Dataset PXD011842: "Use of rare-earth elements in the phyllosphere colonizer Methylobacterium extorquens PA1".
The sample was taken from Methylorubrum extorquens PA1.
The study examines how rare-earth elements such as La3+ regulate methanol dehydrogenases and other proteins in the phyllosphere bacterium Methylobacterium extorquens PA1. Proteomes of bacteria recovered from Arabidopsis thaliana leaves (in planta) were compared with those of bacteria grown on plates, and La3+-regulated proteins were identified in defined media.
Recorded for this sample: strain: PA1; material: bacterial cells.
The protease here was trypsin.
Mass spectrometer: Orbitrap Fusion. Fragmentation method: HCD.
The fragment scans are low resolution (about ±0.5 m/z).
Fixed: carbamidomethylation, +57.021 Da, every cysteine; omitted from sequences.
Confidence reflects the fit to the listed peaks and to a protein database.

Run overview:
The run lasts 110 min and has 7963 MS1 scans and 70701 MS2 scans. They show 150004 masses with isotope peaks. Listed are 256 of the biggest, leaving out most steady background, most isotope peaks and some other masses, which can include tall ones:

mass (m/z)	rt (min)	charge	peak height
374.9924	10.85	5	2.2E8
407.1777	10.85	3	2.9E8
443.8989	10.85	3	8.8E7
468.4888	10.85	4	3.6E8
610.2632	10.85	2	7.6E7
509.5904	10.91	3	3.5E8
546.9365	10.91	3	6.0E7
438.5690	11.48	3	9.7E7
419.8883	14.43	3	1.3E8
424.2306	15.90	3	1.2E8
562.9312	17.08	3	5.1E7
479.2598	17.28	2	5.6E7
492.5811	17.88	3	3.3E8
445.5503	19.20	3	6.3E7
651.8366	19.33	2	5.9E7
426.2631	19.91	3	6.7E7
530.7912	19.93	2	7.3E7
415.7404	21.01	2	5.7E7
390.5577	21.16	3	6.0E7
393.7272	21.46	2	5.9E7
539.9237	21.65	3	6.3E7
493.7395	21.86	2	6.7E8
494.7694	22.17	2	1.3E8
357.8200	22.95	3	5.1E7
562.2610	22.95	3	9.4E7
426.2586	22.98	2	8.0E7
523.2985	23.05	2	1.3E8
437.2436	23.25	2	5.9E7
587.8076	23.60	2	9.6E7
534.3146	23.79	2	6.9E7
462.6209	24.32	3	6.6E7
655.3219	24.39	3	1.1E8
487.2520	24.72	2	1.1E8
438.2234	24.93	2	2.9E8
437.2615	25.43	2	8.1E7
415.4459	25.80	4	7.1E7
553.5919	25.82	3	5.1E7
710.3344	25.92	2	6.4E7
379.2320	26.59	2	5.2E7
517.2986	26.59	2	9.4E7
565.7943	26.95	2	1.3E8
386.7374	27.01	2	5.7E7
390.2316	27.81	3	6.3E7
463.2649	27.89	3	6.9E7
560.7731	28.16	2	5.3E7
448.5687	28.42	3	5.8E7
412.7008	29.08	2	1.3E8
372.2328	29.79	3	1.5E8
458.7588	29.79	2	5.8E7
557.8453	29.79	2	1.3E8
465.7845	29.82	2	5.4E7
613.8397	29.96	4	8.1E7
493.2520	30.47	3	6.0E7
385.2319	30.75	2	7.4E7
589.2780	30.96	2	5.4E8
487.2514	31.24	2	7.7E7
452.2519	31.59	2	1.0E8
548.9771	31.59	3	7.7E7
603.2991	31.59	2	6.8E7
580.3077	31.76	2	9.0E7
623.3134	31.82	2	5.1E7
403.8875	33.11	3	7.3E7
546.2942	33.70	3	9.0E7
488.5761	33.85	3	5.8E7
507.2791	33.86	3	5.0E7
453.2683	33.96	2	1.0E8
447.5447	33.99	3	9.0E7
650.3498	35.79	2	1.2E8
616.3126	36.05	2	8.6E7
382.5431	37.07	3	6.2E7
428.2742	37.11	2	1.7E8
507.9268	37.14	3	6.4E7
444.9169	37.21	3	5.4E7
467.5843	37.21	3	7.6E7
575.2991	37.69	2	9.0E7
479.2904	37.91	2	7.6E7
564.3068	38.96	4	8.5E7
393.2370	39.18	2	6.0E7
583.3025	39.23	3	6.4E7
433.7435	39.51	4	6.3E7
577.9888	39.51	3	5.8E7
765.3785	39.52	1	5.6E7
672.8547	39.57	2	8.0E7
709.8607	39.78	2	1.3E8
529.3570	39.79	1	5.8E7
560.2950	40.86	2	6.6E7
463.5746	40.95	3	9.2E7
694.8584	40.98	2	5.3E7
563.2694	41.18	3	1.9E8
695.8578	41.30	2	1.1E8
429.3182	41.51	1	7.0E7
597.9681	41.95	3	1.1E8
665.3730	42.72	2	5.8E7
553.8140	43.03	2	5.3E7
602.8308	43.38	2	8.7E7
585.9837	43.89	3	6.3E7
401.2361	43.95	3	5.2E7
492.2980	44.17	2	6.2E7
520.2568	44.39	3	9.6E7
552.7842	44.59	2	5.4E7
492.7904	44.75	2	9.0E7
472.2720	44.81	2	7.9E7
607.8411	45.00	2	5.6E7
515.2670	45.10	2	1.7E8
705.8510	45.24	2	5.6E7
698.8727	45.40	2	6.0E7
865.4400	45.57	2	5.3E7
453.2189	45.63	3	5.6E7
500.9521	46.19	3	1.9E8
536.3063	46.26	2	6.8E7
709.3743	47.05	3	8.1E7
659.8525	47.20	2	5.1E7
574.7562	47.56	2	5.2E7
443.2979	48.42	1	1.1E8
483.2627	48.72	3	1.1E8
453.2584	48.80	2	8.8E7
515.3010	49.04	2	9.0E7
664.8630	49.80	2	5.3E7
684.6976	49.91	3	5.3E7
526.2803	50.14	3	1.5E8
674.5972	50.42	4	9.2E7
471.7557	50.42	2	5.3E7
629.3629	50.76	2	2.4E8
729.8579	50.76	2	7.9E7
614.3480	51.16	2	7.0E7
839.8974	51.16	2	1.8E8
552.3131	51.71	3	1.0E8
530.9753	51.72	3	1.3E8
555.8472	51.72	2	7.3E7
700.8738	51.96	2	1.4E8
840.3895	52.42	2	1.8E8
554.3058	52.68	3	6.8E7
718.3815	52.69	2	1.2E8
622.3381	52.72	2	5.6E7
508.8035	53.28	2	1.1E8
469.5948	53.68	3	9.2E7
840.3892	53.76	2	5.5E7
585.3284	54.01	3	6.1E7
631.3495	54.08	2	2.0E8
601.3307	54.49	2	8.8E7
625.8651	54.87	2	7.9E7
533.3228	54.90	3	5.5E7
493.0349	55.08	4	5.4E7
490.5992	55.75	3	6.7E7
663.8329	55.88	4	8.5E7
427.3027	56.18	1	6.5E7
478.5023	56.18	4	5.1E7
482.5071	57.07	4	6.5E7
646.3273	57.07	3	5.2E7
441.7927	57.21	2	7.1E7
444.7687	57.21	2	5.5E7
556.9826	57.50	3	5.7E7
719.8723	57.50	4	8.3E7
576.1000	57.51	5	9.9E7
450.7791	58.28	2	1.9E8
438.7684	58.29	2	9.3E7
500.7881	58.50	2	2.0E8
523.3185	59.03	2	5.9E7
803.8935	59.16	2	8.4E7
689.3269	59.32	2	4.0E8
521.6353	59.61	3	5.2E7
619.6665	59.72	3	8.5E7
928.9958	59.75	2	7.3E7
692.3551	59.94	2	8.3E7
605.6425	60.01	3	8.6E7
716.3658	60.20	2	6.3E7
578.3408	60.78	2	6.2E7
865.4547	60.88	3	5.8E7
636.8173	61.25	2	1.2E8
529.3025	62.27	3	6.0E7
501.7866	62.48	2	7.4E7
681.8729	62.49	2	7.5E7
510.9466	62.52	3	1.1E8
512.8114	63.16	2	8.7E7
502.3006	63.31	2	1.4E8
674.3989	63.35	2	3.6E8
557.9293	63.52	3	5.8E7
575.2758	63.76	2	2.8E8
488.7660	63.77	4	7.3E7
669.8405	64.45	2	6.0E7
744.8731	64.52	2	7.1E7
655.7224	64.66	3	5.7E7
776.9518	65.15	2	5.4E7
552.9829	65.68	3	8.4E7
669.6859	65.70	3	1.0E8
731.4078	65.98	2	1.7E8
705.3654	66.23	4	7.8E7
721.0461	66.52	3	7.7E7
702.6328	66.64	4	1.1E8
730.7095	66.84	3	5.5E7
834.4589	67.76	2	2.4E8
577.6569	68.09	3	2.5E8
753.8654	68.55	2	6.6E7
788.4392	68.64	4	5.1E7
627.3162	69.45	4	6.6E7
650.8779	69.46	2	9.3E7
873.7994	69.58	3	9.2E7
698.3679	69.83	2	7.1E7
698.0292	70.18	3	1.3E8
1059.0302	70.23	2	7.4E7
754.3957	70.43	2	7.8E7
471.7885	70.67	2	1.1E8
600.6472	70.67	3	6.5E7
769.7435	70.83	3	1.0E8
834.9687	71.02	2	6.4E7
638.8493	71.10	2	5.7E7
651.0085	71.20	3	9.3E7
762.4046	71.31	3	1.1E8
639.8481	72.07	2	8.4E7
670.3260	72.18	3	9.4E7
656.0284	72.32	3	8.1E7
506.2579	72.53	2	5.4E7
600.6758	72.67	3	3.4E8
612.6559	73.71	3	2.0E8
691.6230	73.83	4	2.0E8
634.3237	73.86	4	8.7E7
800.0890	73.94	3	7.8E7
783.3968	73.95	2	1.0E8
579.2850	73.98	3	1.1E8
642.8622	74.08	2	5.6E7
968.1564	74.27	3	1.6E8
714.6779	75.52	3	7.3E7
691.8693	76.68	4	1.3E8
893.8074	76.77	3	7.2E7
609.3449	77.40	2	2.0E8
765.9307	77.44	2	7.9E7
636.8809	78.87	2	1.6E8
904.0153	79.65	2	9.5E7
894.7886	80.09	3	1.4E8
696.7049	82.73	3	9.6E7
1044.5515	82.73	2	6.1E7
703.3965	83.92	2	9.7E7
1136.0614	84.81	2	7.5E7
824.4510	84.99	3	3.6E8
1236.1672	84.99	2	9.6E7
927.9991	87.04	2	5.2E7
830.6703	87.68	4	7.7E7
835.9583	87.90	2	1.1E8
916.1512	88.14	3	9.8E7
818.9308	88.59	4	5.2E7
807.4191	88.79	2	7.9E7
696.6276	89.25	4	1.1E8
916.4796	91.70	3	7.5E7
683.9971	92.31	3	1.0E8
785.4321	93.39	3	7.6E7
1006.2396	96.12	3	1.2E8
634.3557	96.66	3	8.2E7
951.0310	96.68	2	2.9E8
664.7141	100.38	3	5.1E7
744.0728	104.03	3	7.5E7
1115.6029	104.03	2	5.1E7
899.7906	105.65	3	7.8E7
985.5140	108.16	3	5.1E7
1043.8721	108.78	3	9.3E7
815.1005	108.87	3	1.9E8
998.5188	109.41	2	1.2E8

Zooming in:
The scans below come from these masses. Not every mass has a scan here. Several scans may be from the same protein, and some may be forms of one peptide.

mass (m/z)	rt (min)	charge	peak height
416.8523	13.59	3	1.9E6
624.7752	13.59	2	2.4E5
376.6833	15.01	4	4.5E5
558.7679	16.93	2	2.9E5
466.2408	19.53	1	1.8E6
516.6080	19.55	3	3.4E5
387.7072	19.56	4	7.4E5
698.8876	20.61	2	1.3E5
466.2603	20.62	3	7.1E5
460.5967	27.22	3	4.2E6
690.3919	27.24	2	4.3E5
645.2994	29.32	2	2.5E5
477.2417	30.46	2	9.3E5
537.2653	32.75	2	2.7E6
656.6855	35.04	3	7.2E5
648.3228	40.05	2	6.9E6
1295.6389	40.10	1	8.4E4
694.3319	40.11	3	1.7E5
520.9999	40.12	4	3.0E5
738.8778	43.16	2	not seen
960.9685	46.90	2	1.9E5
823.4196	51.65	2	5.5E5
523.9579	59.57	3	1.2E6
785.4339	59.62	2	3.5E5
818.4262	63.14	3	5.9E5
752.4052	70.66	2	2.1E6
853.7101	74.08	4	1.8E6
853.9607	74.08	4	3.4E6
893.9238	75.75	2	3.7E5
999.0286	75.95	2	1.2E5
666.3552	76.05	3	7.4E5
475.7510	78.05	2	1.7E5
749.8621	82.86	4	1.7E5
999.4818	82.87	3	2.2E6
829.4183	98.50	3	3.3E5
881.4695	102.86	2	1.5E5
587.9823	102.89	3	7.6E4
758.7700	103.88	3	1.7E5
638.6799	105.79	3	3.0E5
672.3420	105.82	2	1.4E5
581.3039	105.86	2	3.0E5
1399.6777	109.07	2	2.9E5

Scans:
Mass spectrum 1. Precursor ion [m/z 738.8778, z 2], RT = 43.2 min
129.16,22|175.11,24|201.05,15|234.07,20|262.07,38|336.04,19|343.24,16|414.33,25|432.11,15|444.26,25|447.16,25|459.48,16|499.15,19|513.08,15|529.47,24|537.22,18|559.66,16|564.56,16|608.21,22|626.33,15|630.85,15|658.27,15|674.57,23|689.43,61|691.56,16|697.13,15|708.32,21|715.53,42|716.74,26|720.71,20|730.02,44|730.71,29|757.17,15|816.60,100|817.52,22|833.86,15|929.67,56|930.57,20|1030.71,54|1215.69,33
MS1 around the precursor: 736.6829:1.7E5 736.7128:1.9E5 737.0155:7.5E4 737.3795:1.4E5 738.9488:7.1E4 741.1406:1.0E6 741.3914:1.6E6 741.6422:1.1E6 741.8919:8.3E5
Ranked matches: {"CTGQTLTGEAIVAR": "99%"}
Ion assignments:
| m/z | ion |
|---|---|
| 175.11 | y1 |
| 234.07 | a2 |
| 262.07 | b2 |
| 447.16 | b4 |
| 529.47 | y5 |
| 715.53 | y7 |
| 730.02 | prec-H2O²⁺ |
| 816.60 | y8 |
| 817.52 | y8+i |
| 929.67 | y9 |
| 930.57 | y9+i |
| 1030.71 | y10 |
| 1215.69 | y12 |

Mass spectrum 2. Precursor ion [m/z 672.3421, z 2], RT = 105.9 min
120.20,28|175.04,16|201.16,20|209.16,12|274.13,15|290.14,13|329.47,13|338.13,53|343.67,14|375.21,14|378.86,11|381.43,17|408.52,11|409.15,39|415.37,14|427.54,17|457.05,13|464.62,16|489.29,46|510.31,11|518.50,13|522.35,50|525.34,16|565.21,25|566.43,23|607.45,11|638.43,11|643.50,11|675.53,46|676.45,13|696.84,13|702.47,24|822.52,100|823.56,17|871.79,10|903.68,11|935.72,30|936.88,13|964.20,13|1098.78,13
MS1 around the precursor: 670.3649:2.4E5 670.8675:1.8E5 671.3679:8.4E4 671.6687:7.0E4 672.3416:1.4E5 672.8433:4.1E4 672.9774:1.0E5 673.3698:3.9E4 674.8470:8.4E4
Ranked matches: {"(-17.03)-QPEALFWNLSR": "99%"}
Ion assignments:
| m/z | ion |
|---|---|
| 120.20 | imm. F |
| 175.04 | y1 |
| 209.16 | b2 |
| 338.13 | b3 |
| 375.21 | y3 |
| 409.15 | b4 |
| 489.29 | y4 |
| 522.35 | b5 |
| 675.53 | y5 |
| 676.45 | y5+i |
| 822.52 | y6 |
| 823.56 | y6+i |
| 935.72 | y7 |
| 936.88 | y7+i |

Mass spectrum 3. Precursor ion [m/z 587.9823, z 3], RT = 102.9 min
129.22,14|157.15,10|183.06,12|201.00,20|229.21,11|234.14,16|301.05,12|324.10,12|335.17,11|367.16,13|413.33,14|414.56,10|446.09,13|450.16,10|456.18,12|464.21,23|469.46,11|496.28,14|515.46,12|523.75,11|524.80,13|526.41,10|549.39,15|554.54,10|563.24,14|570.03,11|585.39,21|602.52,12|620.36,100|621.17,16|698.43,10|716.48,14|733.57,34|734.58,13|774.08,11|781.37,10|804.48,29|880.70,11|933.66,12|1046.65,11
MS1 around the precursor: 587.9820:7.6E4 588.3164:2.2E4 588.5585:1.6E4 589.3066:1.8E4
Ranked matches: {"EVLATAMLEALGVETSK": "99%"}
Ion assignments:
| m/z | ion |
|---|---|
| 129.22 | y1-H2O |
| 229.21 | b2 |
| 234.14 | y2 |
| 335.17 | y3 |
| 413.33 | b4 |
| 464.21 | y4 |
| 496.28 | b5-H2O |
| 523.75 | y10²⁺ |
| 563.24 | y5 |
| 585.39 | b6 |
| 620.36 | y6 |
| 621.17 | y6+i |
| 698.43 | b7-H2O |
| 716.48 | b7 |
| 733.57 | y7 |
| 734.58 | y7+i |
| 804.48 | y8 |
| 933.66 | y9 |
| 1046.65 | y10 |

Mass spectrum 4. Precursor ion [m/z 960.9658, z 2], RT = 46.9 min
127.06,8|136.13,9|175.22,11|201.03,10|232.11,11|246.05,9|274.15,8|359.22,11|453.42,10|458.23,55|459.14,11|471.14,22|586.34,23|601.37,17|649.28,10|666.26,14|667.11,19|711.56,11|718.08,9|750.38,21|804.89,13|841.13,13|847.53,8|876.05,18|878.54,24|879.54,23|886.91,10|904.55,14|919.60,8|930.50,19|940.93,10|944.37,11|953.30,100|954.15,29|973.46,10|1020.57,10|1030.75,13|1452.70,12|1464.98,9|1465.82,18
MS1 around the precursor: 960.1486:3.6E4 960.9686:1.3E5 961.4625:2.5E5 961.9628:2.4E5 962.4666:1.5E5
Ranked matches: unidentified

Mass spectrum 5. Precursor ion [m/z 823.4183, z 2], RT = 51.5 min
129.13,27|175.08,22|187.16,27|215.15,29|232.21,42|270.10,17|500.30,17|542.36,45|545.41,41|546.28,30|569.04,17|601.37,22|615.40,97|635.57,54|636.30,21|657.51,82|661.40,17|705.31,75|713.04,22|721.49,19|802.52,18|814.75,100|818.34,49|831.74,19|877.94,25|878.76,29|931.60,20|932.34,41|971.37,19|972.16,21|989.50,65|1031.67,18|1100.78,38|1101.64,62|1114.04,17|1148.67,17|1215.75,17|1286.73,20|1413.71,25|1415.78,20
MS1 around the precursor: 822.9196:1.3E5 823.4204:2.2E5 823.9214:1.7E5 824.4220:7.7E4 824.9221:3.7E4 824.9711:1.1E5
Ranked matches: {"GFPDRTEADILAQGR": "99%"}
Ion assignments:
| m/z | ion |
|---|---|
| 175.08 | y1 |
| 187.16 | b2-H2O |
| 215.15 | y2-NH3 |
| 232.21 | y2 |
| 545.41 | a5 |
| 615.40 | y11²⁺ |
| 657.51 | y6 |
| 721.49 | y13²⁺ |
| 814.75 | prec-H2O²⁺ |
| 989.50 | b9 |
| 1215.75 | b11 |
| 1286.73 | b12 |

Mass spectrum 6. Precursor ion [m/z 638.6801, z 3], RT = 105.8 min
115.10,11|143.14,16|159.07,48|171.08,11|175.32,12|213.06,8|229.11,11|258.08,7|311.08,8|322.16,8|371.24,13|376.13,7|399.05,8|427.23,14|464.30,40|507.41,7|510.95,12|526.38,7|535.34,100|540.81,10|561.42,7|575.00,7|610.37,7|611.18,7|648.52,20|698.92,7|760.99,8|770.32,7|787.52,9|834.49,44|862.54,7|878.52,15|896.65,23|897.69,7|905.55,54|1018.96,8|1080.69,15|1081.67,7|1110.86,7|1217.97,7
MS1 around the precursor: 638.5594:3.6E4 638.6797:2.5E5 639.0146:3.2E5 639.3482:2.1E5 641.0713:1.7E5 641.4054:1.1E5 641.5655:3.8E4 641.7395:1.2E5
Ranked matches: {"AVGAGAVGDPTIAWLAAAFR": "99%"}
Ion assignments:
| m/z | ion |
|---|---|
| 143.14 | a2 |
| 159.07 | imm. W |
| 171.08 | b2 |
| 175.32 | y1 |
| 322.16 | y2 |
| 376.13 | y3-NH3 |
| 427.23 | b6 |
| 464.30 | y4 |
| 526.38 | b7 |
| 535.34 | y5 |
| 540.81 | b13²⁺ |
| 648.52 | y6 |
| 834.49 | y7 |
| 878.52 | b11-H2O |
| 896.65 | b11 |
| 897.69 | b11+i |
| 905.55 | y8 |
| 1080.69 | b13 |
| 1081.67 | b13+i |

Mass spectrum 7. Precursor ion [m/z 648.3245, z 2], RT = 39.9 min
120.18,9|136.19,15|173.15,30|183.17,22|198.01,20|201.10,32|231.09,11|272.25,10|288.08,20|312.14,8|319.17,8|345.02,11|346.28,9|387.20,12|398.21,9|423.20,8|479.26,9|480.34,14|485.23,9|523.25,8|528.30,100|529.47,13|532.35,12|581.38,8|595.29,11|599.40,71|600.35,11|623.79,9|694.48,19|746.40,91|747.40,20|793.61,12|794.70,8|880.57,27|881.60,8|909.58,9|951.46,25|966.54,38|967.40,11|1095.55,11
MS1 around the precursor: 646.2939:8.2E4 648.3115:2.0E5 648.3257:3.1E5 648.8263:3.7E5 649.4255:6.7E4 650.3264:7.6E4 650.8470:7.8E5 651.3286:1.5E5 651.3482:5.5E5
Ranked matches: {"VTEGYFAPQAGR": "99%"}
Ion assignments:
| m/z | ion |
|---|---|
| 120.18 | imm. F |
| 136.19 | imm. Y |
| 173.15 | a2 |
| 183.17 | b2-H2O |
| 201.10 | b2 |
| 312.14 | b3-H2O |
| 387.20 | b4 |
| 528.30 | y5 |
| 529.47 | y5+i |
| 532.35 | b5-H2O |
| 581.38 | y6-H2O |
| 599.40 | y6 |
| 600.35 | y6+i |
| 746.40 | y7 |
| 747.40 | y7+i |
| 909.58 | y8 |
| 966.54 | y9 |
| 967.40 | y9+i |
| 1095.55 | y10 |

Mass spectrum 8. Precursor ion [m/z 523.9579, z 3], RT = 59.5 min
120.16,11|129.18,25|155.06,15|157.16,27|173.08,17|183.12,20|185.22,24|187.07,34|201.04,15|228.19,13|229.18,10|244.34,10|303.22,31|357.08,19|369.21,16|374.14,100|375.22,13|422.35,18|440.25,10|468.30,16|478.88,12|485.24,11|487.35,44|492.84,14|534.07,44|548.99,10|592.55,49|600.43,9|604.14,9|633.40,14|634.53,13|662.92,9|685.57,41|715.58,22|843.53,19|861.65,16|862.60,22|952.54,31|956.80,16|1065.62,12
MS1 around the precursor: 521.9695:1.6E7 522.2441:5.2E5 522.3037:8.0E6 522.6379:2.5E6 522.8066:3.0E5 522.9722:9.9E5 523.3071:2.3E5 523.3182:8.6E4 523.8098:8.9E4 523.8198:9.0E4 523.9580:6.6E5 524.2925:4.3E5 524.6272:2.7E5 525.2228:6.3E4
Ranked matches: {"EAGEVQIKDLIAGAR": "99%"}
Ion assignments:
| m/z | ion |
|---|---|
| 157.16 | y1-H2O |
| 173.08 | a2 |
| 183.12 | b2-H2O |
| 201.04 | b2 |
| 228.19 | y2-H2O |
| 244.34 | y5²⁺ |
| 303.22 | y3 |
| 369.21 | b4-H2O |
| 374.14 | y4 |
| 375.22 | y4+i |
| 422.35 | y8²⁺ |
| 468.30 | b5-H2O |
| 478.88 | y9²⁺ |
| 487.35 | y5 |
| 592.55 | y11²⁺ |
| 600.43 | y6 |
| 662.92 | b13²⁺ |
| 685.57 | y13²⁺ |
| 715.58 | y7 |
| 843.53 | y8 |
| 952.54 | b9-H2O |
| 956.80 | y9 |
| 1065.62 | b10-H2O |

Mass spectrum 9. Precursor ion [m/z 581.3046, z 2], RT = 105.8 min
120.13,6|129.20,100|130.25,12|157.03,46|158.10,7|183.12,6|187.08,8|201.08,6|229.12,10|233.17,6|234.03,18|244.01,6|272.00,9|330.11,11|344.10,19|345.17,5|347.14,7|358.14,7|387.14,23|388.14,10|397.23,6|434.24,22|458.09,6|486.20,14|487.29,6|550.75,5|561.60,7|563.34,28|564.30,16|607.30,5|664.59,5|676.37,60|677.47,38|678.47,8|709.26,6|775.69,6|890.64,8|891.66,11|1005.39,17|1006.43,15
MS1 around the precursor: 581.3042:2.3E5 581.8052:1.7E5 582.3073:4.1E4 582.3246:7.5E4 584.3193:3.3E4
Ranked matches: {"(+43.01)-IDDVIESLSK": "90%"}
Ion assignments:
| m/z | ion |
|---|---|
| 129.20 | a1 |
| 157.03 | b1 |
| 234.03 | y2 |
| 244.01 | a2 |
| 272.00 | b2 |
| 347.14 | y3 |
| 387.14 | b3 |
| 434.24 | y4 |
| 458.09 | a4 |
| 486.20 | b4 |
| 487.29 | b4+i |
| 563.34 | y5 |
| 676.37 | y6 |
| 890.64 | y8 |
| 1005.39 | y9 |

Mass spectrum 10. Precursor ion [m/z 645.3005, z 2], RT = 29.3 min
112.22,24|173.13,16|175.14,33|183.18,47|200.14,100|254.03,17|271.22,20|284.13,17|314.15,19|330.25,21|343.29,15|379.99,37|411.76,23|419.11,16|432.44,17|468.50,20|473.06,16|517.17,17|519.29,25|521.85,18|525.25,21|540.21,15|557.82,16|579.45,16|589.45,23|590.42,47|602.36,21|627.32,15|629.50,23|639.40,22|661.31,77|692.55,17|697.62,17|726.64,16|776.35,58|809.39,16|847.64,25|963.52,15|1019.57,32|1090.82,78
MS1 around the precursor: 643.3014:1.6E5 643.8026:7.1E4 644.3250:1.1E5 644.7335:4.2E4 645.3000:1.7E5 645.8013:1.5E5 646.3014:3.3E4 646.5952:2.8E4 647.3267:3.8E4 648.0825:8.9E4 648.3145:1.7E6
Ranked matches: {"AQAGDADAAAAMAR": "99%"}
Ion assignments:
| m/z | ion |
|---|---|
| 175.14 | y1 |
| 183.18 | b2-NH3 |
| 200.14 | b2 |
| 254.03 | b3-NH3 |
| 271.22 | b3 |
| 379.99 | y8-H2O²⁺ |
| 519.29 | y5 |
| 590.42 | y6 |
| 629.50 | b7 |
| 661.31 | y7 |
| 776.35 | y8 |
| 847.64 | y9 |
| 1019.57 | y11 |
| 1090.82 | y12 |

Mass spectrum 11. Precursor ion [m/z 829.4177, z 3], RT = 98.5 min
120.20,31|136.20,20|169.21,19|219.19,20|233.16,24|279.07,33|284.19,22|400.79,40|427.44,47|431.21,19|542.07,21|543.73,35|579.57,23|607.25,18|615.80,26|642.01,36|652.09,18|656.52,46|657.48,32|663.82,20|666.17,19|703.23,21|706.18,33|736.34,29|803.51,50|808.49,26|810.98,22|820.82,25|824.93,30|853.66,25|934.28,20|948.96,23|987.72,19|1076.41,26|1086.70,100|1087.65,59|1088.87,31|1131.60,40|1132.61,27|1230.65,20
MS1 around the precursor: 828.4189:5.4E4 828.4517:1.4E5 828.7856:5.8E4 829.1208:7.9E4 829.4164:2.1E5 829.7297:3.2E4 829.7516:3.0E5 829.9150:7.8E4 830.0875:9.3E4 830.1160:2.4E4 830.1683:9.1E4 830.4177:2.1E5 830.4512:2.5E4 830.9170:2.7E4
Ranked matches: {"HADLGPDFYDVVAPADFPSAILR": "99%"}
Ion assignments:
| m/z | ion |
|---|---|
| 120.20 | imm. F |
| 136.20 | imm. Y |
| 219.19 | b4²⁺ |
| 427.44 | b8²⁺ |
| 579.57 | y11²⁺ |
| 615.80 | b11²⁺ |
| 656.52 | y6 |
| 706.18 | b7 |
| 736.34 | y14²⁺ |
| 803.51 | y7 |
| 808.49 | y15-H2O²⁺ |
| 853.66 | b8 |
| 948.96 | y17²⁺ |
| 1086.70 | y10 |
| 1087.65 | y10+i |
| 1131.60 | b10 |
| 1132.61 | b10+i |
| 1230.65 | b11 |

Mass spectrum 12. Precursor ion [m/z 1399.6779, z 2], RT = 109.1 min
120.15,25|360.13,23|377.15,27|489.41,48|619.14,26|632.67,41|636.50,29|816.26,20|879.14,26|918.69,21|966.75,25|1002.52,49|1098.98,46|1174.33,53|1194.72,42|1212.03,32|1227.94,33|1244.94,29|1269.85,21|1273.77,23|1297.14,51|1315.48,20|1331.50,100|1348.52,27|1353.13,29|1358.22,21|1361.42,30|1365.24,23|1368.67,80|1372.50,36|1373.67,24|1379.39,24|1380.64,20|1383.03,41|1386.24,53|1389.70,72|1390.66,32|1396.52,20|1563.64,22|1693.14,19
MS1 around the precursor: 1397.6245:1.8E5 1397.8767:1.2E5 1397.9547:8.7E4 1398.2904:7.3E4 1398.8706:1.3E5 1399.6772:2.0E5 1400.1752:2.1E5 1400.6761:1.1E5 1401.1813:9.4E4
Ranked matches: {"QTFELYGFEALETPFVEYTESLGK": "45%", "MGPPHWPKYPAGGRFGALGDDAAAMAR via the M+1 peak": "5%"}
More than one peptide fits the precursor and some of the fragments.
Ion assignments under the best match:
| m/z | ion |
|---|---|
| 120.15 | imm. F |
| 360.13 | b3-NH3 |
| 377.15 | b3 |
| 619.14 | b5 |
| 1212.03 | y21²⁺ |
| 1269.85 | y11 |

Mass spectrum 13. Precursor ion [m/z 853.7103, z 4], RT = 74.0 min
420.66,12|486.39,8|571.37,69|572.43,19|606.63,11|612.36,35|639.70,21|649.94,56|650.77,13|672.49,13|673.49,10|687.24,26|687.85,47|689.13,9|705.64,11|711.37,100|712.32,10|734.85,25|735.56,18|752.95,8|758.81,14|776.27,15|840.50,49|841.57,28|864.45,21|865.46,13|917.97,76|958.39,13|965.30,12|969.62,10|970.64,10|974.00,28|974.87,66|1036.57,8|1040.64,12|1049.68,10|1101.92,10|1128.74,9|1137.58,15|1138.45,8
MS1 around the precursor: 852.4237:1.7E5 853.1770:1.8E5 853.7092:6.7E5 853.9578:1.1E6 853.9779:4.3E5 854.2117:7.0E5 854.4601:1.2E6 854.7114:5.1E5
Ranked matches: {"DTPARPPEPPKPAPVPDALLAAAVAEPATPPETK": "90%"}
Ion assignments:
| m/z | ion |
|---|---|
| 571.37 | y5 |
| 572.43 | y5+i |
| 612.36 | b18³⁺ |
| 649.94 | b19³⁺ |
| 672.49 | y6 |
| 687.85 | b20³⁺ |
| 711.37 | b21³⁺ |
| 735.56 | b7 |
| 758.81 | b23³⁺ |
| 776.27 | b15²⁺ |
| 840.50 | y8 |
| 841.57 | y8+i |
| 864.45 | b8 |
| 865.46 | b8+i |
| 917.97 | b18²⁺ |
| 965.30 | b19-H2O²⁺ |
| 969.62 | y9 |
| 974.00 | b19²⁺ |
| 1040.64 | y10 |
| 1101.92 | b22²⁺ |

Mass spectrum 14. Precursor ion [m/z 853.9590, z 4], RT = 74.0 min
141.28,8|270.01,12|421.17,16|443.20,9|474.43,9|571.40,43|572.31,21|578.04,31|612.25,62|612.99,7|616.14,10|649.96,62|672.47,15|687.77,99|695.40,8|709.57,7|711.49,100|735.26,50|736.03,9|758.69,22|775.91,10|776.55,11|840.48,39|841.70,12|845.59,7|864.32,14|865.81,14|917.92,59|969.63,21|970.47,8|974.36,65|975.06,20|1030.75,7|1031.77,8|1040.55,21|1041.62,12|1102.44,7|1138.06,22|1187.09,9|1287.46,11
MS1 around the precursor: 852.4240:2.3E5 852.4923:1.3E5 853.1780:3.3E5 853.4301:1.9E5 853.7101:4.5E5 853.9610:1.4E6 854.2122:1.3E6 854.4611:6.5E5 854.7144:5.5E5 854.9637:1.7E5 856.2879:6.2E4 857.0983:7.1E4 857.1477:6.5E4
Ranked matches: {"DTPARPPEPPKPAPVPDALLAAAVAEPATPPETK via the M+1 peak": "35%"}
Ion assignments:
| m/z | ion |
|---|---|
| 421.17 | y8²⁺ |
| 474.43 | y4 |
| 571.40 | y5 |
| 572.31 | y5+i |
| 612.25 | b18³⁺ |
| 649.96 | b19³⁺ |
| 672.47 | y6 |
| 687.77 | b20³⁺ |
| 711.49 | b21³⁺ |
| 735.26 | b7 |
| 758.69 | b23³⁺ |
| 775.91 | b15²⁺ |
| 840.48 | y8 |
| 864.32 | b8 |
| 917.92 | b18²⁺ |
| 969.63 | y9 |
| 970.47 | y9+i |
| 974.36 | b19²⁺ |
| 1030.75 | b20²⁺ |
| 1040.55 | y10 |
| 1041.62 | y10+i |
| 1187.09 | b24²⁺ |

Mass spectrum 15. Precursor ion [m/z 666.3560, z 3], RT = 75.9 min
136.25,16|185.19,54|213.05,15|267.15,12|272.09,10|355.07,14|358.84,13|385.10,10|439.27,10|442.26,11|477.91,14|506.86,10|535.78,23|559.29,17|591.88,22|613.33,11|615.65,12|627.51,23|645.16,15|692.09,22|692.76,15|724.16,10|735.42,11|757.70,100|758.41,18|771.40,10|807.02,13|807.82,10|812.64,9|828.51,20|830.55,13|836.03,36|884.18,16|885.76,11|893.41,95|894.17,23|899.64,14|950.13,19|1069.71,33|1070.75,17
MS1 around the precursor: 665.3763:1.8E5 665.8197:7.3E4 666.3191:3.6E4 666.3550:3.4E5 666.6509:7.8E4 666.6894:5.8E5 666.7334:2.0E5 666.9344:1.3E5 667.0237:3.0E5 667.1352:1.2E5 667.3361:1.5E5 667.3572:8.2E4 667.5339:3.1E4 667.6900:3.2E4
Ranked matches: {"VLDGVMEAIGLAGPDKAGQR": "99%"}
Ion assignments:
| m/z | ion |
|---|---|
| 185.19 | a2 |
| 213.05 | b2 |
| 385.10 | b4 |
| 506.86 | y10²⁺ |
| 535.78 | y11²⁺ |
| 559.29 | y5 |
| 591.88 | y12²⁺ |
| 627.51 | y13²⁺ |
| 692.09 | y14²⁺ |
| 757.70 | y15²⁺ |
| 771.40 | y7 |
| 807.02 | y16²⁺ |
| 828.51 | y8 |
| 884.18 | y18-H2O²⁺ |
| 893.41 | y18²⁺ |
| 899.64 | y9 |
| 1069.71 | y11 |
| 1070.75 | y11+i |

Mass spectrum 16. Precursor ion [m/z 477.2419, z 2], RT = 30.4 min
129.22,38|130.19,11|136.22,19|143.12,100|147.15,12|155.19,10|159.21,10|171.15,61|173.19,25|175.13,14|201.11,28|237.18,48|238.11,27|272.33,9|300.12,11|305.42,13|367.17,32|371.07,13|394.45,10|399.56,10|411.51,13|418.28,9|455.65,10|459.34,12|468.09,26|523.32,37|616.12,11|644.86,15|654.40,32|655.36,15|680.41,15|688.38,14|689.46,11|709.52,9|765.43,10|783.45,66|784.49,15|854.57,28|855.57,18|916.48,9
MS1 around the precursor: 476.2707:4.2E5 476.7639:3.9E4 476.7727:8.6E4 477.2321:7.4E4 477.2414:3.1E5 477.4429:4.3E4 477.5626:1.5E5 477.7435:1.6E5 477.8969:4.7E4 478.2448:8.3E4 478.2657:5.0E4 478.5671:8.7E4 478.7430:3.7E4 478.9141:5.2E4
Ranked matches: {"VAEMGVGYK": "99%"}
Ion assignments:
| m/z | ion |
|---|---|
| 129.22 | y1-H2O |
| 136.22 | imm. Y |
| 143.12 | a2 |
| 147.15 | y1 |
| 171.15 | b2 |
| 272.33 | a3 |
| 300.12 | b3 |
| 367.17 | y3 |
| 523.32 | y5 |
| 654.40 | y6 |
| 655.36 | y6+i |
| 765.43 | y7-H2O |
| 783.45 | y7 |
| 784.49 | y7+i |
| 854.57 | y8 |
| 855.57 | y8+i |

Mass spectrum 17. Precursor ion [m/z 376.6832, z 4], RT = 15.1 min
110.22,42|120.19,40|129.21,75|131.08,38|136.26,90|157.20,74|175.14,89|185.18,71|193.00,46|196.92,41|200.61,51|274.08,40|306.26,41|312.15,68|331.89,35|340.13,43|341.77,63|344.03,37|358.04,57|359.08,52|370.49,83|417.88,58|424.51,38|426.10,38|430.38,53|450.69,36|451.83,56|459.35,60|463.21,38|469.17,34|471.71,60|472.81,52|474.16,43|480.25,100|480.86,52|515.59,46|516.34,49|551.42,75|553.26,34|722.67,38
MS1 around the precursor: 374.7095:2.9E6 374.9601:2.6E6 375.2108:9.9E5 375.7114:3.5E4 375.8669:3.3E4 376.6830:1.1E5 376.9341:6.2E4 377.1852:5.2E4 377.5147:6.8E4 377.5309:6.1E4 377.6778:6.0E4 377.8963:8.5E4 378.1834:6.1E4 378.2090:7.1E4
Ranked matches: {"LCEAAGYGHDRVR": "99%"}
Ion assignments:
| m/z | ion |
|---|---|
| 110.22 | imm. H |
| 136.26 | imm. Y |
| 175.14 | y1 |
| 274.08 | y2 or b2 |
| 370.49 | y6²⁺ |
| 430.38 | y3 |
| 451.83 | y7²⁺ |
| 474.16 | b4 |
| 480.25 | y8²⁺ or b9²⁺ |
| 551.42 | y10²⁺ |

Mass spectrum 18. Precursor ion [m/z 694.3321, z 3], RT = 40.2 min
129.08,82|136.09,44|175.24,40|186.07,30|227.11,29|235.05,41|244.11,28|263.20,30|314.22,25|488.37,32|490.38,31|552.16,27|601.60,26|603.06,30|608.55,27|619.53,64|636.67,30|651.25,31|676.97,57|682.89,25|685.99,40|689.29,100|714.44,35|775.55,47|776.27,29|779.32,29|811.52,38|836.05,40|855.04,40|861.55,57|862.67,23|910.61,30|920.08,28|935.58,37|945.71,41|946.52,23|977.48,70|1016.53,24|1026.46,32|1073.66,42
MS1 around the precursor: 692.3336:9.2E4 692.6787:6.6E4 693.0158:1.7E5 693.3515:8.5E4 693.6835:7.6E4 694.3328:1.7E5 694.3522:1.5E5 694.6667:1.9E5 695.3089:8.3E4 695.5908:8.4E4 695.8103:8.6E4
Ranked matches: {"KDESGDFTKGAGLGDDAIER": "99%"}
Ion assignments:
| m/z | ion |
|---|---|
| 175.24 | y1 |
| 244.11 | b2 |
| 488.37 | y4 |
| 601.60 | y12²⁺ |
| 636.67 | b19³⁺ |
| 775.55 | y7 |
| 779.32 | b7 |
| 811.52 | y16²⁺ |
| 855.04 | y17²⁺ |
| 945.71 | y9 |
| 946.52 | y9+i |
| 1016.53 | y10 |
| 1073.66 | y11 |

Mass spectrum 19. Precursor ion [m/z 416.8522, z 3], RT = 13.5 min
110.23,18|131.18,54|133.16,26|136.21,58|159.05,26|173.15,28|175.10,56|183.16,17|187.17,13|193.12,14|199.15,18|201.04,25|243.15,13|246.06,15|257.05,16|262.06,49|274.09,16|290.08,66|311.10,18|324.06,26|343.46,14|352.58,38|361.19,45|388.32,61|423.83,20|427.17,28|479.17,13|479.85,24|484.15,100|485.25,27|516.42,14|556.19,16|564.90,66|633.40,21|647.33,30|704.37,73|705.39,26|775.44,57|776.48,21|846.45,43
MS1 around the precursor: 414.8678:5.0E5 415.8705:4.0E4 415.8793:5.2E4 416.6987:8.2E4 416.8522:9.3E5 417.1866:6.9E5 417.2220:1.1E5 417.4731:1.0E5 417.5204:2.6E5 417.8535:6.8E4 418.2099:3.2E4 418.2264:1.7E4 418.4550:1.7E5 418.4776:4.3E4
Against scan 17, this peptide measures about 255.17 Da lighter. The peaks in common include scan 17's y1. Moved by the same mass, divided by the ion's charge: scan 17's y7²⁺ to 324.06 (y5²⁺ here), y10²⁺ to 423.83 (y8²⁺ here).
Ranked matches: {"LCEAAGYGHDR": "99%"}
Ion assignments:
| m/z | ion |
|---|---|
| 110.23 | imm. H |
| 136.21 | imm. Y |
| 175.10 | y1 |
| 246.06 | a2 |
| 274.09 | b2 |
| 290.08 | y2 |
| 324.06 | y5²⁺ |
| 352.58 | y6²⁺ |
| 388.32 | y7²⁺ |
| 423.83 | y8²⁺ |
| 427.17 | y3 |
| 484.15 | y4 |
| 485.25 | y4+i |
| 647.33 | y5 |
| 704.37 | y6 |
| 705.39 | y6+i |
| 775.44 | y7 |
| 776.48 | y7+i |
| 846.45 | y8 |

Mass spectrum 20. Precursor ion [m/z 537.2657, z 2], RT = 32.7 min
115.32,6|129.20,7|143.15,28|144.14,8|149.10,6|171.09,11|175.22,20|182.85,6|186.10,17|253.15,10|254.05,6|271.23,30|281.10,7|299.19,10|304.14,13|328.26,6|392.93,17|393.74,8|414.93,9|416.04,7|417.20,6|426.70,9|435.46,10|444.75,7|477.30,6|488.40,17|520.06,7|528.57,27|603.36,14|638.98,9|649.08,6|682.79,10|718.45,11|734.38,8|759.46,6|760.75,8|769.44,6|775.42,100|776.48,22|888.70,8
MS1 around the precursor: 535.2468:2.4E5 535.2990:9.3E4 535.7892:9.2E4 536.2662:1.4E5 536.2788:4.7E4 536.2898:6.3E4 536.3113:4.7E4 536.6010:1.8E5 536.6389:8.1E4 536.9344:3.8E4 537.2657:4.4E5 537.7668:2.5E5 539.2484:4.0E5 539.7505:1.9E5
Against scan 18, this peptide measures about 1007.46 Da lighter. Recurring here: that scan's y1, y4 and y7.
Ranked matches: {"GAGLGDDAIER": "99%"}
Ion assignments:
| m/z | ion |
|---|---|
| 129.20 | b2 |
| 175.22 | y1 |
| 186.10 | b3 |
| 271.23 | a4 |
| 281.10 | b4-H2O |
| 299.19 | b4 |
| 304.14 | y2 |
| 328.26 | a5 |
| 444.75 | y8²⁺ |
| 488.40 | y4 |
| 528.57 | prec-H2O²⁺ |
| 603.36 | y5 |
| 718.45 | y6 |
| 775.42 | y7 |
| 776.48 | y7+i |

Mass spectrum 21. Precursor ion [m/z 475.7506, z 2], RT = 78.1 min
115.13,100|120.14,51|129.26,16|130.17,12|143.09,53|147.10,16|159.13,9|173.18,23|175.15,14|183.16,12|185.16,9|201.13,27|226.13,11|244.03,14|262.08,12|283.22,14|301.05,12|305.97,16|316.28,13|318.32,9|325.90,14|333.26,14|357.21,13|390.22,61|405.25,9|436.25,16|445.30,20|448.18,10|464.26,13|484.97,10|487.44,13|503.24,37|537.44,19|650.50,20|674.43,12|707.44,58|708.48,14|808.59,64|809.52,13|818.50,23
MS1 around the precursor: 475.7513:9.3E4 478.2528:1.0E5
Ranked matches: unidentified

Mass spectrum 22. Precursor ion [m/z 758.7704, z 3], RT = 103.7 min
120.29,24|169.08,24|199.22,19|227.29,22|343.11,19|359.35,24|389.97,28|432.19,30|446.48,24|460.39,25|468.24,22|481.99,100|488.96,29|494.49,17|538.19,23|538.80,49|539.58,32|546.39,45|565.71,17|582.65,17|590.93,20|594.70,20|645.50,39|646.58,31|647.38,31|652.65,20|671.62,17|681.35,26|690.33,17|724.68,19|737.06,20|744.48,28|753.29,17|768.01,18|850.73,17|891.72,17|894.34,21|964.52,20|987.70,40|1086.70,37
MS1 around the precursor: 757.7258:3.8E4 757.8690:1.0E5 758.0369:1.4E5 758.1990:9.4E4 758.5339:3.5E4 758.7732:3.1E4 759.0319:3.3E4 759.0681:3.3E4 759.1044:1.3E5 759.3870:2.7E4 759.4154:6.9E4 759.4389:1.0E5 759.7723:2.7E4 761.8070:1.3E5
Ranked matches: {"VRPEAAGPLALIVNEVVSNAVR": "90%"}
Ion assignments:
| m/z | ion |
|---|---|
| 389.97 | b8²⁺ |
| 446.48 | b9²⁺ |
| 481.99 | b10²⁺ |
| 494.49 | y9²⁺ |
| 538.80 | b11²⁺ |
| 546.39 | y5 |
| 645.50 | y6 |
| 681.35 | b7 |
| 744.48 | y7 |
| 891.72 | b9 |
| 987.70 | y9 |
| 1086.70 | y10 |

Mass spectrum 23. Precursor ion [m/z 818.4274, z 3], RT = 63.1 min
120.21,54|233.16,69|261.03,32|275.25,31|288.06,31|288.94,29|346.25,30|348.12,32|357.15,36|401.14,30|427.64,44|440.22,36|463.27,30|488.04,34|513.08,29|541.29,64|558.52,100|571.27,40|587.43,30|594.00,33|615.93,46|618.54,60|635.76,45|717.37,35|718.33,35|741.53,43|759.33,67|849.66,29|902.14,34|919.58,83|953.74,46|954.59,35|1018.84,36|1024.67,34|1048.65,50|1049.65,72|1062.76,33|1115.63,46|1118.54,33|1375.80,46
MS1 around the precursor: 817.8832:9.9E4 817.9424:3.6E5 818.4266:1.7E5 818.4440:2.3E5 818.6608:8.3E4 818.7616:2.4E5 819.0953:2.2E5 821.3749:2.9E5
Ranked matches: {"IRTPCLIVAAGADPVCSTPAVER": "90%"}
Ion assignments:
| m/z | ion |
|---|---|
| 513.08 | b9²⁺ |
| 558.52 | y10²⁺ |
| 571.27 | y5 |
| 615.93 | y11²⁺ |
| 741.53 | b6 |
| 759.33 | y7 |
| 919.58 | y8 |
| 953.74 | b8 |
| 954.59 | b8+i |
| 1018.84 | y9 |
| 1024.67 | b9 |
| 1115.63 | y10 |

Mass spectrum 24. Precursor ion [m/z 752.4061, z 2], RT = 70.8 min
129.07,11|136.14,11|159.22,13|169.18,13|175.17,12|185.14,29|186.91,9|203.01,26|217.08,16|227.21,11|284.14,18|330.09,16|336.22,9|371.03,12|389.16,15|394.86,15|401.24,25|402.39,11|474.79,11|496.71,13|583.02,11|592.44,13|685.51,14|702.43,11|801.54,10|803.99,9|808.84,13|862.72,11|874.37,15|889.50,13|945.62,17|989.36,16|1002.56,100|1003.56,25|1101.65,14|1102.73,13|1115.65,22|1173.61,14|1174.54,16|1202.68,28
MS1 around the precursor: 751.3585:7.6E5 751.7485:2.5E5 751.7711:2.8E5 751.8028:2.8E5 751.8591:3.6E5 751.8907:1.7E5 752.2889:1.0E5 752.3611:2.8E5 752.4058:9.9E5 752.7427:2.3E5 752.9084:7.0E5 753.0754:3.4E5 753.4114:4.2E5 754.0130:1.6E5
Ranked matches: {"TTVSLGGSVEALVDR": "99%"}
Ion assignments:
| m/z | ion |
|---|---|
| 175.17 | y1 or a2 |
| 185.14 | b2-H2O |
| 203.01 | b2 |
| 284.14 | b3-H2O |
| 389.16 | y3 or b4 |
| 401.24 | y7²⁺ |
| 702.43 | y6 |
| 801.54 | y7 |
| 945.62 | y9 |
| 1002.56 | y10 |
| 1003.56 | y10+i |
| 1115.65 | y11 or b12 |
| 1202.68 | y12 |

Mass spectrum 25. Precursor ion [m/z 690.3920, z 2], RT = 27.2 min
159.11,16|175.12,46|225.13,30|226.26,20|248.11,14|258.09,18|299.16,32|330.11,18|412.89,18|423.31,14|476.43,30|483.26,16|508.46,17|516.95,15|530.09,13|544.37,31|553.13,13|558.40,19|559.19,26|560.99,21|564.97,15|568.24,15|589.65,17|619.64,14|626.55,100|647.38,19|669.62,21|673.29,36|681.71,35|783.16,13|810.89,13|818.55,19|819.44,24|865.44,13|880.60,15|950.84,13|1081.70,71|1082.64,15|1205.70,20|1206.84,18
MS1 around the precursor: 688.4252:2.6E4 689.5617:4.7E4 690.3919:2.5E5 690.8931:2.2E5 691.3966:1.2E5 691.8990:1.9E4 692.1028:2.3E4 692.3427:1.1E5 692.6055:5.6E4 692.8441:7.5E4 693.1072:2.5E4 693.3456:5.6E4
Ranked matches: {"AARPAQVSVPVER": "90%"}
Ion assignments:
| m/z | ion |
|---|---|
| 175.12 | y1 |
| 299.16 | b3 |
| 483.26 | y4-NH3 |
| 619.64 | y11²⁺ |
| 681.71 | prec-H2O²⁺ |
| 880.60 | b9 |
| 1081.70 | y10 |
| 1082.64 | y10+i |
| 1205.70 | b12 |
| 1206.84 | b12+i |

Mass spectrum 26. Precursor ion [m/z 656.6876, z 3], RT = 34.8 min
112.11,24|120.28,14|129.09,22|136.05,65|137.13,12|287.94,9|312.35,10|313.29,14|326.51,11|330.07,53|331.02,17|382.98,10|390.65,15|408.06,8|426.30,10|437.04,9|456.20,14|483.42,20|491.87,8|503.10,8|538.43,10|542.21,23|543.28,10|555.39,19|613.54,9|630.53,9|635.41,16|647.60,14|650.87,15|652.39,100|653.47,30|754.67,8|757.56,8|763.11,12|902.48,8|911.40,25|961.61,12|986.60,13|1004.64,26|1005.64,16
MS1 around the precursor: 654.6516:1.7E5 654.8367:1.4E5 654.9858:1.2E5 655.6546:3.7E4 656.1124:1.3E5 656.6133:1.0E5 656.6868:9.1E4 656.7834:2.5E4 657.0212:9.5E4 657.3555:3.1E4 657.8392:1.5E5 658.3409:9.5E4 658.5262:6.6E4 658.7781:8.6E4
Ranked matches: {"FGSNRPPFTPSKPVSPPR": "90%"}
Ion assignments:
| m/z | ion |
|---|---|
| 330.07 | b6²⁺ |
| 456.20 | y4 |
| 503.10 | b9²⁺ |
| 538.43 | y5-NH3 |
| 555.39 | y5 |
| 635.41 | y6-NH3 |
| 650.87 | prec-H2O³⁺ |
| 652.39 | y6 |
| 653.47 | y6+i |
| 911.40 | y17²⁺ |
| 986.60 | b9-H2O |
| 1004.64 | b9 |
| 1005.64 | b9+i |

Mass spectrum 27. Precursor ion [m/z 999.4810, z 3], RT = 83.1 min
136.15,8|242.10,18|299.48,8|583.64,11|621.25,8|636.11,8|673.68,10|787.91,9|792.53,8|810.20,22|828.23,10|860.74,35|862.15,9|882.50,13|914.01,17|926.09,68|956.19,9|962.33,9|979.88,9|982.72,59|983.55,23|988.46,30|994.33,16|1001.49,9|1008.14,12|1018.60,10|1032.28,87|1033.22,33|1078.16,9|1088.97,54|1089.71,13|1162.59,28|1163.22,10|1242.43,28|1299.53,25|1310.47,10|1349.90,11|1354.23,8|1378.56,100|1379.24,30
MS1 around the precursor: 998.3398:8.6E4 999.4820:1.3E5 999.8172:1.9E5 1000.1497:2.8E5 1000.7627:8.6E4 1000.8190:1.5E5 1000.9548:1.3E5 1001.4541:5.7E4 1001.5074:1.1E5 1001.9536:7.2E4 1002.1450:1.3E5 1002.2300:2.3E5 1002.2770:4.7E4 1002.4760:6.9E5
Ranked matches: {"LQGTNCFLVLMTGSEGAMAEERTEVPR": "90%"}
Ion assignments:
| m/z | ion |
|---|---|
| 242.10 | b2 |
| 810.20 | y15²⁺ |
| 860.74 | y16²⁺ |
| 926.09 | y17²⁺ |
| 956.19 | b18²⁺ |
| 982.72 | y18²⁺ |
| 1032.28 | y19²⁺ |
| 1088.97 | y20²⁺ |
| 1242.43 | y22²⁺ |
| 1299.53 | y23²⁺ |
| 1349.90 | y24²⁺ |
| 1354.23 | b25-H2O²⁺ |
| 1378.56 | b12 |

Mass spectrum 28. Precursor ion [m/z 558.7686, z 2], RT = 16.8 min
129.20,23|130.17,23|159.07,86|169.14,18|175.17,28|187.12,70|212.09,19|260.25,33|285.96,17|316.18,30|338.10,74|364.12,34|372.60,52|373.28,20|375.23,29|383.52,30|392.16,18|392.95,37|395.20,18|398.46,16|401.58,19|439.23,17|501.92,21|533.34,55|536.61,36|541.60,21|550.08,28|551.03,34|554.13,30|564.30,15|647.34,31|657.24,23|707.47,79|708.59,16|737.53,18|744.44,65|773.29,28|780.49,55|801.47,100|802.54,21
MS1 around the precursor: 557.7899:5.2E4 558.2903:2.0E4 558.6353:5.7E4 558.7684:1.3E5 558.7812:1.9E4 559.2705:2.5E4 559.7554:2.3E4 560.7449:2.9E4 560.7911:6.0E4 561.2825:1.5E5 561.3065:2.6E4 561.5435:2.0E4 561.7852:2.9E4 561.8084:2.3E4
Ranked matches: {"DAEGPNGTTVR": "99%"}
Ion assignments:
| m/z | ion |
|---|---|
| 159.07 | a2 |
| 169.14 | b2-H2O |
| 175.17 | y1 |
| 187.12 | b2 |
| 316.18 | b3 |
| 375.23 | y3 |
| 533.34 | y5 |
| 550.08 | prec-H2O²⁺ |
| 647.34 | y6 |
| 744.44 | y7 |
| 801.47 | y8 |
| 802.54 | y8+i |

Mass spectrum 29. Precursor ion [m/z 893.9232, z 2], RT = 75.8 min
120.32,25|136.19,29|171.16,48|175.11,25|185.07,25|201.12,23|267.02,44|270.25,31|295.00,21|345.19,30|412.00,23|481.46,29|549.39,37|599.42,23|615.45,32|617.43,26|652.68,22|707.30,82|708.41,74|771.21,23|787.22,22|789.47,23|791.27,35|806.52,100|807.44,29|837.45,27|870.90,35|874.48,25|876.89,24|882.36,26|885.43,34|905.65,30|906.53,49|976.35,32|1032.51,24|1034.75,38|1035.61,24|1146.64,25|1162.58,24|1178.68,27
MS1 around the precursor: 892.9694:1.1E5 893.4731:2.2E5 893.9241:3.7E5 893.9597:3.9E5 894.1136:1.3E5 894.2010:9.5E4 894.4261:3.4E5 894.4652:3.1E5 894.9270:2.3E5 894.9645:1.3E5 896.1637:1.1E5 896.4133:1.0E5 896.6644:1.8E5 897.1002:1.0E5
Ranked matches: {"FFGSWQEVVGTSETGR": "99%"}
Ion assignments:
| m/z | ion |
|---|---|
| 175.11 | y1 |
| 267.02 | a2 |
| 295.00 | b2 |
| 549.39 | y5 |
| 707.30 | y7 |
| 789.47 | y8-NH3 |
| 806.52 | y8 |
| 807.44 | y8+i |
| 882.36 | b7 |
| 905.65 | y9 |
| 1034.75 | y10 |
| 1035.61 | y10+i |
| 1162.58 | y11 |

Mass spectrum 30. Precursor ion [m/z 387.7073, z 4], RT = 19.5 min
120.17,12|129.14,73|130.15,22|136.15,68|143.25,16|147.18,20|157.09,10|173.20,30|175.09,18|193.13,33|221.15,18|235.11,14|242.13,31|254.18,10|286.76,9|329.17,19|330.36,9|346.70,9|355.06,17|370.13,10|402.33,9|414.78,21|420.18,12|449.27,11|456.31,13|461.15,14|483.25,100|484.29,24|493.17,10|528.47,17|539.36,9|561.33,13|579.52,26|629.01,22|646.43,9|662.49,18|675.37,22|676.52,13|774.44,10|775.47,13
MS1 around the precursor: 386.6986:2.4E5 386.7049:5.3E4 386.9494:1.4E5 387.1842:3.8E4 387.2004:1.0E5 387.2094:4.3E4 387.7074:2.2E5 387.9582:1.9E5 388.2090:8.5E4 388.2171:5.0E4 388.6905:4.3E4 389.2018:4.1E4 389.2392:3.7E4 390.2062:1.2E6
Ranked matches: {"AGYVFRNEKPGPGR": "99%"}
Ion assignments:
| m/z | ion |
|---|---|
| 120.17 | imm. F |
| 129.14 | b2 |
| 136.15 | imm. Y |
| 157.09 | y1-H2O |
| 175.09 | y1 |
| 242.13 | y5²⁺ |
| 329.17 | y3 |
| 483.25 | y5 |
| 484.29 | y5+i |
| 493.17 | y13³⁺ |
| 579.52 | y10²⁺ |
| 629.01 | y11²⁺ |

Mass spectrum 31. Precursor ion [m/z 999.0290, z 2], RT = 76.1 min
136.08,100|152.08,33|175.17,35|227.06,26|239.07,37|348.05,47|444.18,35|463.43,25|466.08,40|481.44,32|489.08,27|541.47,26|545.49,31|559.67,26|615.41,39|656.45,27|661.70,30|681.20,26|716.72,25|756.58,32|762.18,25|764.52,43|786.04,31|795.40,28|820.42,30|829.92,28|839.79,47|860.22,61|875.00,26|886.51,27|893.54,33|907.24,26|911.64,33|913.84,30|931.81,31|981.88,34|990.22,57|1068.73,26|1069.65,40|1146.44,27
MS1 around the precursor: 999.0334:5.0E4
Ranked matches: {"VLDGVMEAIGLAGPDKAGQR": "60%"}
Ion assignments:
| m/z | ion |
|---|---|
| 175.17 | y1 |
| 541.47 | y5-H2O |
| 559.67 | y5 |
| 615.41 | b6 |
| 656.45 | y6-H2O |
| 990.22 | prec-H2O²⁺ |
| 1069.65 | y11 |

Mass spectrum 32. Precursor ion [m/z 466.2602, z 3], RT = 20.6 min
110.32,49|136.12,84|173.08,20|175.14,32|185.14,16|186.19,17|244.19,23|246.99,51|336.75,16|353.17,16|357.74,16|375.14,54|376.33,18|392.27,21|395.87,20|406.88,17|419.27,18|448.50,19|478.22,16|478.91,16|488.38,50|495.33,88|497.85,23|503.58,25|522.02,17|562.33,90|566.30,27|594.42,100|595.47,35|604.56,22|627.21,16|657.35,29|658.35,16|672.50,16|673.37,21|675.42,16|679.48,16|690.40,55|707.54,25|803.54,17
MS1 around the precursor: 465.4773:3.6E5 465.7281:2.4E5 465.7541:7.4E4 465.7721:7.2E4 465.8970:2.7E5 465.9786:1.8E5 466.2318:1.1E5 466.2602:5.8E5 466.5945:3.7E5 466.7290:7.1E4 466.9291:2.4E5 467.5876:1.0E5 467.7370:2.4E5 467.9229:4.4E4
Ranked matches: {"RAPAVVIQGSNER": "99%"}
Ion assignments:
| m/z | ion |
|---|---|
| 175.14 | y1 |
| 336.75 | y6-H2O²⁺ |
| 478.22 | b5-NH3 |
| 495.33 | b5 |
| 562.33 | y5 |
| 594.42 | b6 |
| 595.47 | b6+i |
| 673.37 | y6-NH3 |
| 690.40 | y6 |
| 707.54 | b7 |
| 803.54 | y7 |

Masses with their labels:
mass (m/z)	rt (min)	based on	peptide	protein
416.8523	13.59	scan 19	LCEAAGYGHDR	hisS
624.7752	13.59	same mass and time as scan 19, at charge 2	LCEAAGYGHDR	hisS
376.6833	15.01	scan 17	LCEAAGYGHDRVR	hisS
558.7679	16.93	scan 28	DAEGPNGTTVR	Type II toxin-antitoxin system RatA family toxin (A0AAX3W972)
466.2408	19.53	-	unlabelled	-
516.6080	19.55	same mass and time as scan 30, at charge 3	AGYVFRNEKPGPGR	hisS
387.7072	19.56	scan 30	AGYVFRNEKPGPGR	hisS
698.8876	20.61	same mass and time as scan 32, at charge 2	RAPAVVIQGSNER	hisS
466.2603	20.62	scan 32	RAPAVVIQGSNER	hisS
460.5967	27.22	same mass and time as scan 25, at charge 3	AARPAQVSVPVER	hisS
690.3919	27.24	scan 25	AARPAQVSVPVER	hisS
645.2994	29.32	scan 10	AQAGDADAAAAMAR	a variant or close relative of Putative kinase (Mak-like) /transcriptional regulator, actin-like ATPase domain (NagC/XylR (ROK) familiy) (A0A2N9AS30)
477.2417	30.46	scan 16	VAEMGVGYK	Type II toxin-antitoxin system RatA family toxin (A0AAX3W972)
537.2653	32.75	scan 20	GAGLGDDAIER	hisS
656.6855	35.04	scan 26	FGSNRPPFTPSKPVSPPR	CYTH domain-containing protein (B7L0M7)
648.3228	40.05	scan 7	VTEGYFAPQAGR	CYTH domain-containing protein (B7L0M7)
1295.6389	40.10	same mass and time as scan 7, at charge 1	VTEGYFAPQAGR	CYTH domain-containing protein (B7L0M7)
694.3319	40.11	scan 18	KDESGDFTKGAGLGDDAIER	hisS
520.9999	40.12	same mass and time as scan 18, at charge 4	KDESGDFTKGAGLGDDAIER	hisS
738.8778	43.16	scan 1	CTGQTLTGEAIVAR	Putative kinase (Mak-like) /transcriptional regulator, actin-like ATPase domain (NagC/XylR (ROK) familiy) (A0A2N9AS30)
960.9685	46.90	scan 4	unlabelled	-
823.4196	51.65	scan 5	GFPDRTEADILAQGR	hisS
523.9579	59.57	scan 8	EAGEVQIKDLIAGAR	hisS
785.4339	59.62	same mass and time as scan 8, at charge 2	EAGEVQIKDLIAGAR	hisS
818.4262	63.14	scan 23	IRTPCLIVAAGADPVCSTPAVER	Putative lysophospholipase L2 (PldB-like) (A0A2N9AJ64)
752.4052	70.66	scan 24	TTVSLGGSVEALVDR	CYTH domain-containing protein (B7L0M7)
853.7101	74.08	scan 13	DTPARPPEPPKPAPVPDALLAAAVAEPATPPETK	CYTH domain-containing protein (B7L0M7)
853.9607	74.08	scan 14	DTPARPPEPPKPAPVPDALLAAAVAEPATPPETK via the M+1 peak (only a guess)	CYTH domain-containing protein (B7L0M7), if the peptide is right
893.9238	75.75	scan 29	FFGSWQEVVGTSETGR	hisS
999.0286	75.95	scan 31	VLDGVMEAIGLAGPDKAGQR (uncertain)	hisS, if the peptide is right
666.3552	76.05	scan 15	VLDGVMEAIGLAGPDKAGQR	hisS
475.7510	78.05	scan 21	unlabelled	-
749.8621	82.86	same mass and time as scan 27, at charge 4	LQGTNCFLVLMTGSEGAMAEERTEVPR	CYTH domain-containing protein (B7L0M7)
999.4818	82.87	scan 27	LQGTNCFLVLMTGSEGAMAEERTEVPR	CYTH domain-containing protein (B7L0M7)
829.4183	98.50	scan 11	HADLGPDFYDVVAPADFPSAILR	ydiU
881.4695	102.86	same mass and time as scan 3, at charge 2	EVLATAMLEALGVETSK	ydiU
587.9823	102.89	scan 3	EVLATAMLEALGVETSK	ydiU
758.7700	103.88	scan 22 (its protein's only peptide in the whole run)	VRPEAAGPLALIVNEVVSNAVR	PAS domain-containing protein (A0AAX3WCX0) (rests on one peptide)
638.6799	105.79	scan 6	AVGAGAVGDPTIAWLAAAFR	Putative lysophospholipase L2 (PldB-like) (A0A2N9AJ64)
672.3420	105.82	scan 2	(-17.03)-QPEALFWNLSR	ydiU
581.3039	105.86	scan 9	(+43.01)-IDDVIESLSK	CYTH domain-containing protein (B7L0M7)
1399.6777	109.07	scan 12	QTFELYGFEALETPFVEYTESLGK (only a guess)	hisS, if the peptide is right

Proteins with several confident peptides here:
- Scans 1 and 10: 2 peptides of Putative kinase (Mak-like) /transcriptional regulator, actin-like ATPase domain (NagC/XylR (ROK) familiy) (TK0001_3549, A0A2N9AS30, Methylorubrum extorquens) or of its close relatives.
- Scans 2, 3 and 11: 3 peptides of Protein nucleotidyltransferase YdiU (ydiU, A0AAX3WEK2, Methylorubrum extorquens). These scans cover residues 29-51, 153-169 and 314-324 of its 498 residues.
- Scans 5, 8, 15, 17, 18, 19, 20, 25, 29, 30 and 32: 11 peptides of Histidine--tRNA ligase (hisS, A0AAX3WJ73, Methylorubrum extorquens). These scans cover residues 14-28, 111-124, 173-192, 219-238, 262-277, 289-301, 437-464 and 477-489 of its 503 residues. Scans 12 and 31 may belong here too.
- Scans 6 and 23: 2 peptides of Putative lysophospholipase L2 (PldB-like) (TK0001_0751, A0A2N9AJ64, Methylorubrum extorquens). These scans cover residues 216-235 and 249-271 of its 330 residues.
- Scans 7, 9, 13, 24, 26 and 27: 6 peptides of CYTH domain-containing protein (Mchl_0832, B7L0M7, Methylorubrum extorquens). These scans cover residues 26-37, 43-69, 88-102, 175-226 and 307-316 of its 351 residues. Scan 14 may belong here too.
- Scans 16 and 28: 2 peptides of Type II toxin-antitoxin system RatA family toxin (KEC54_15720, A0AAX3W972, Methylorubrum extorquens). These scans cover residues 42-61 of its 152 residues.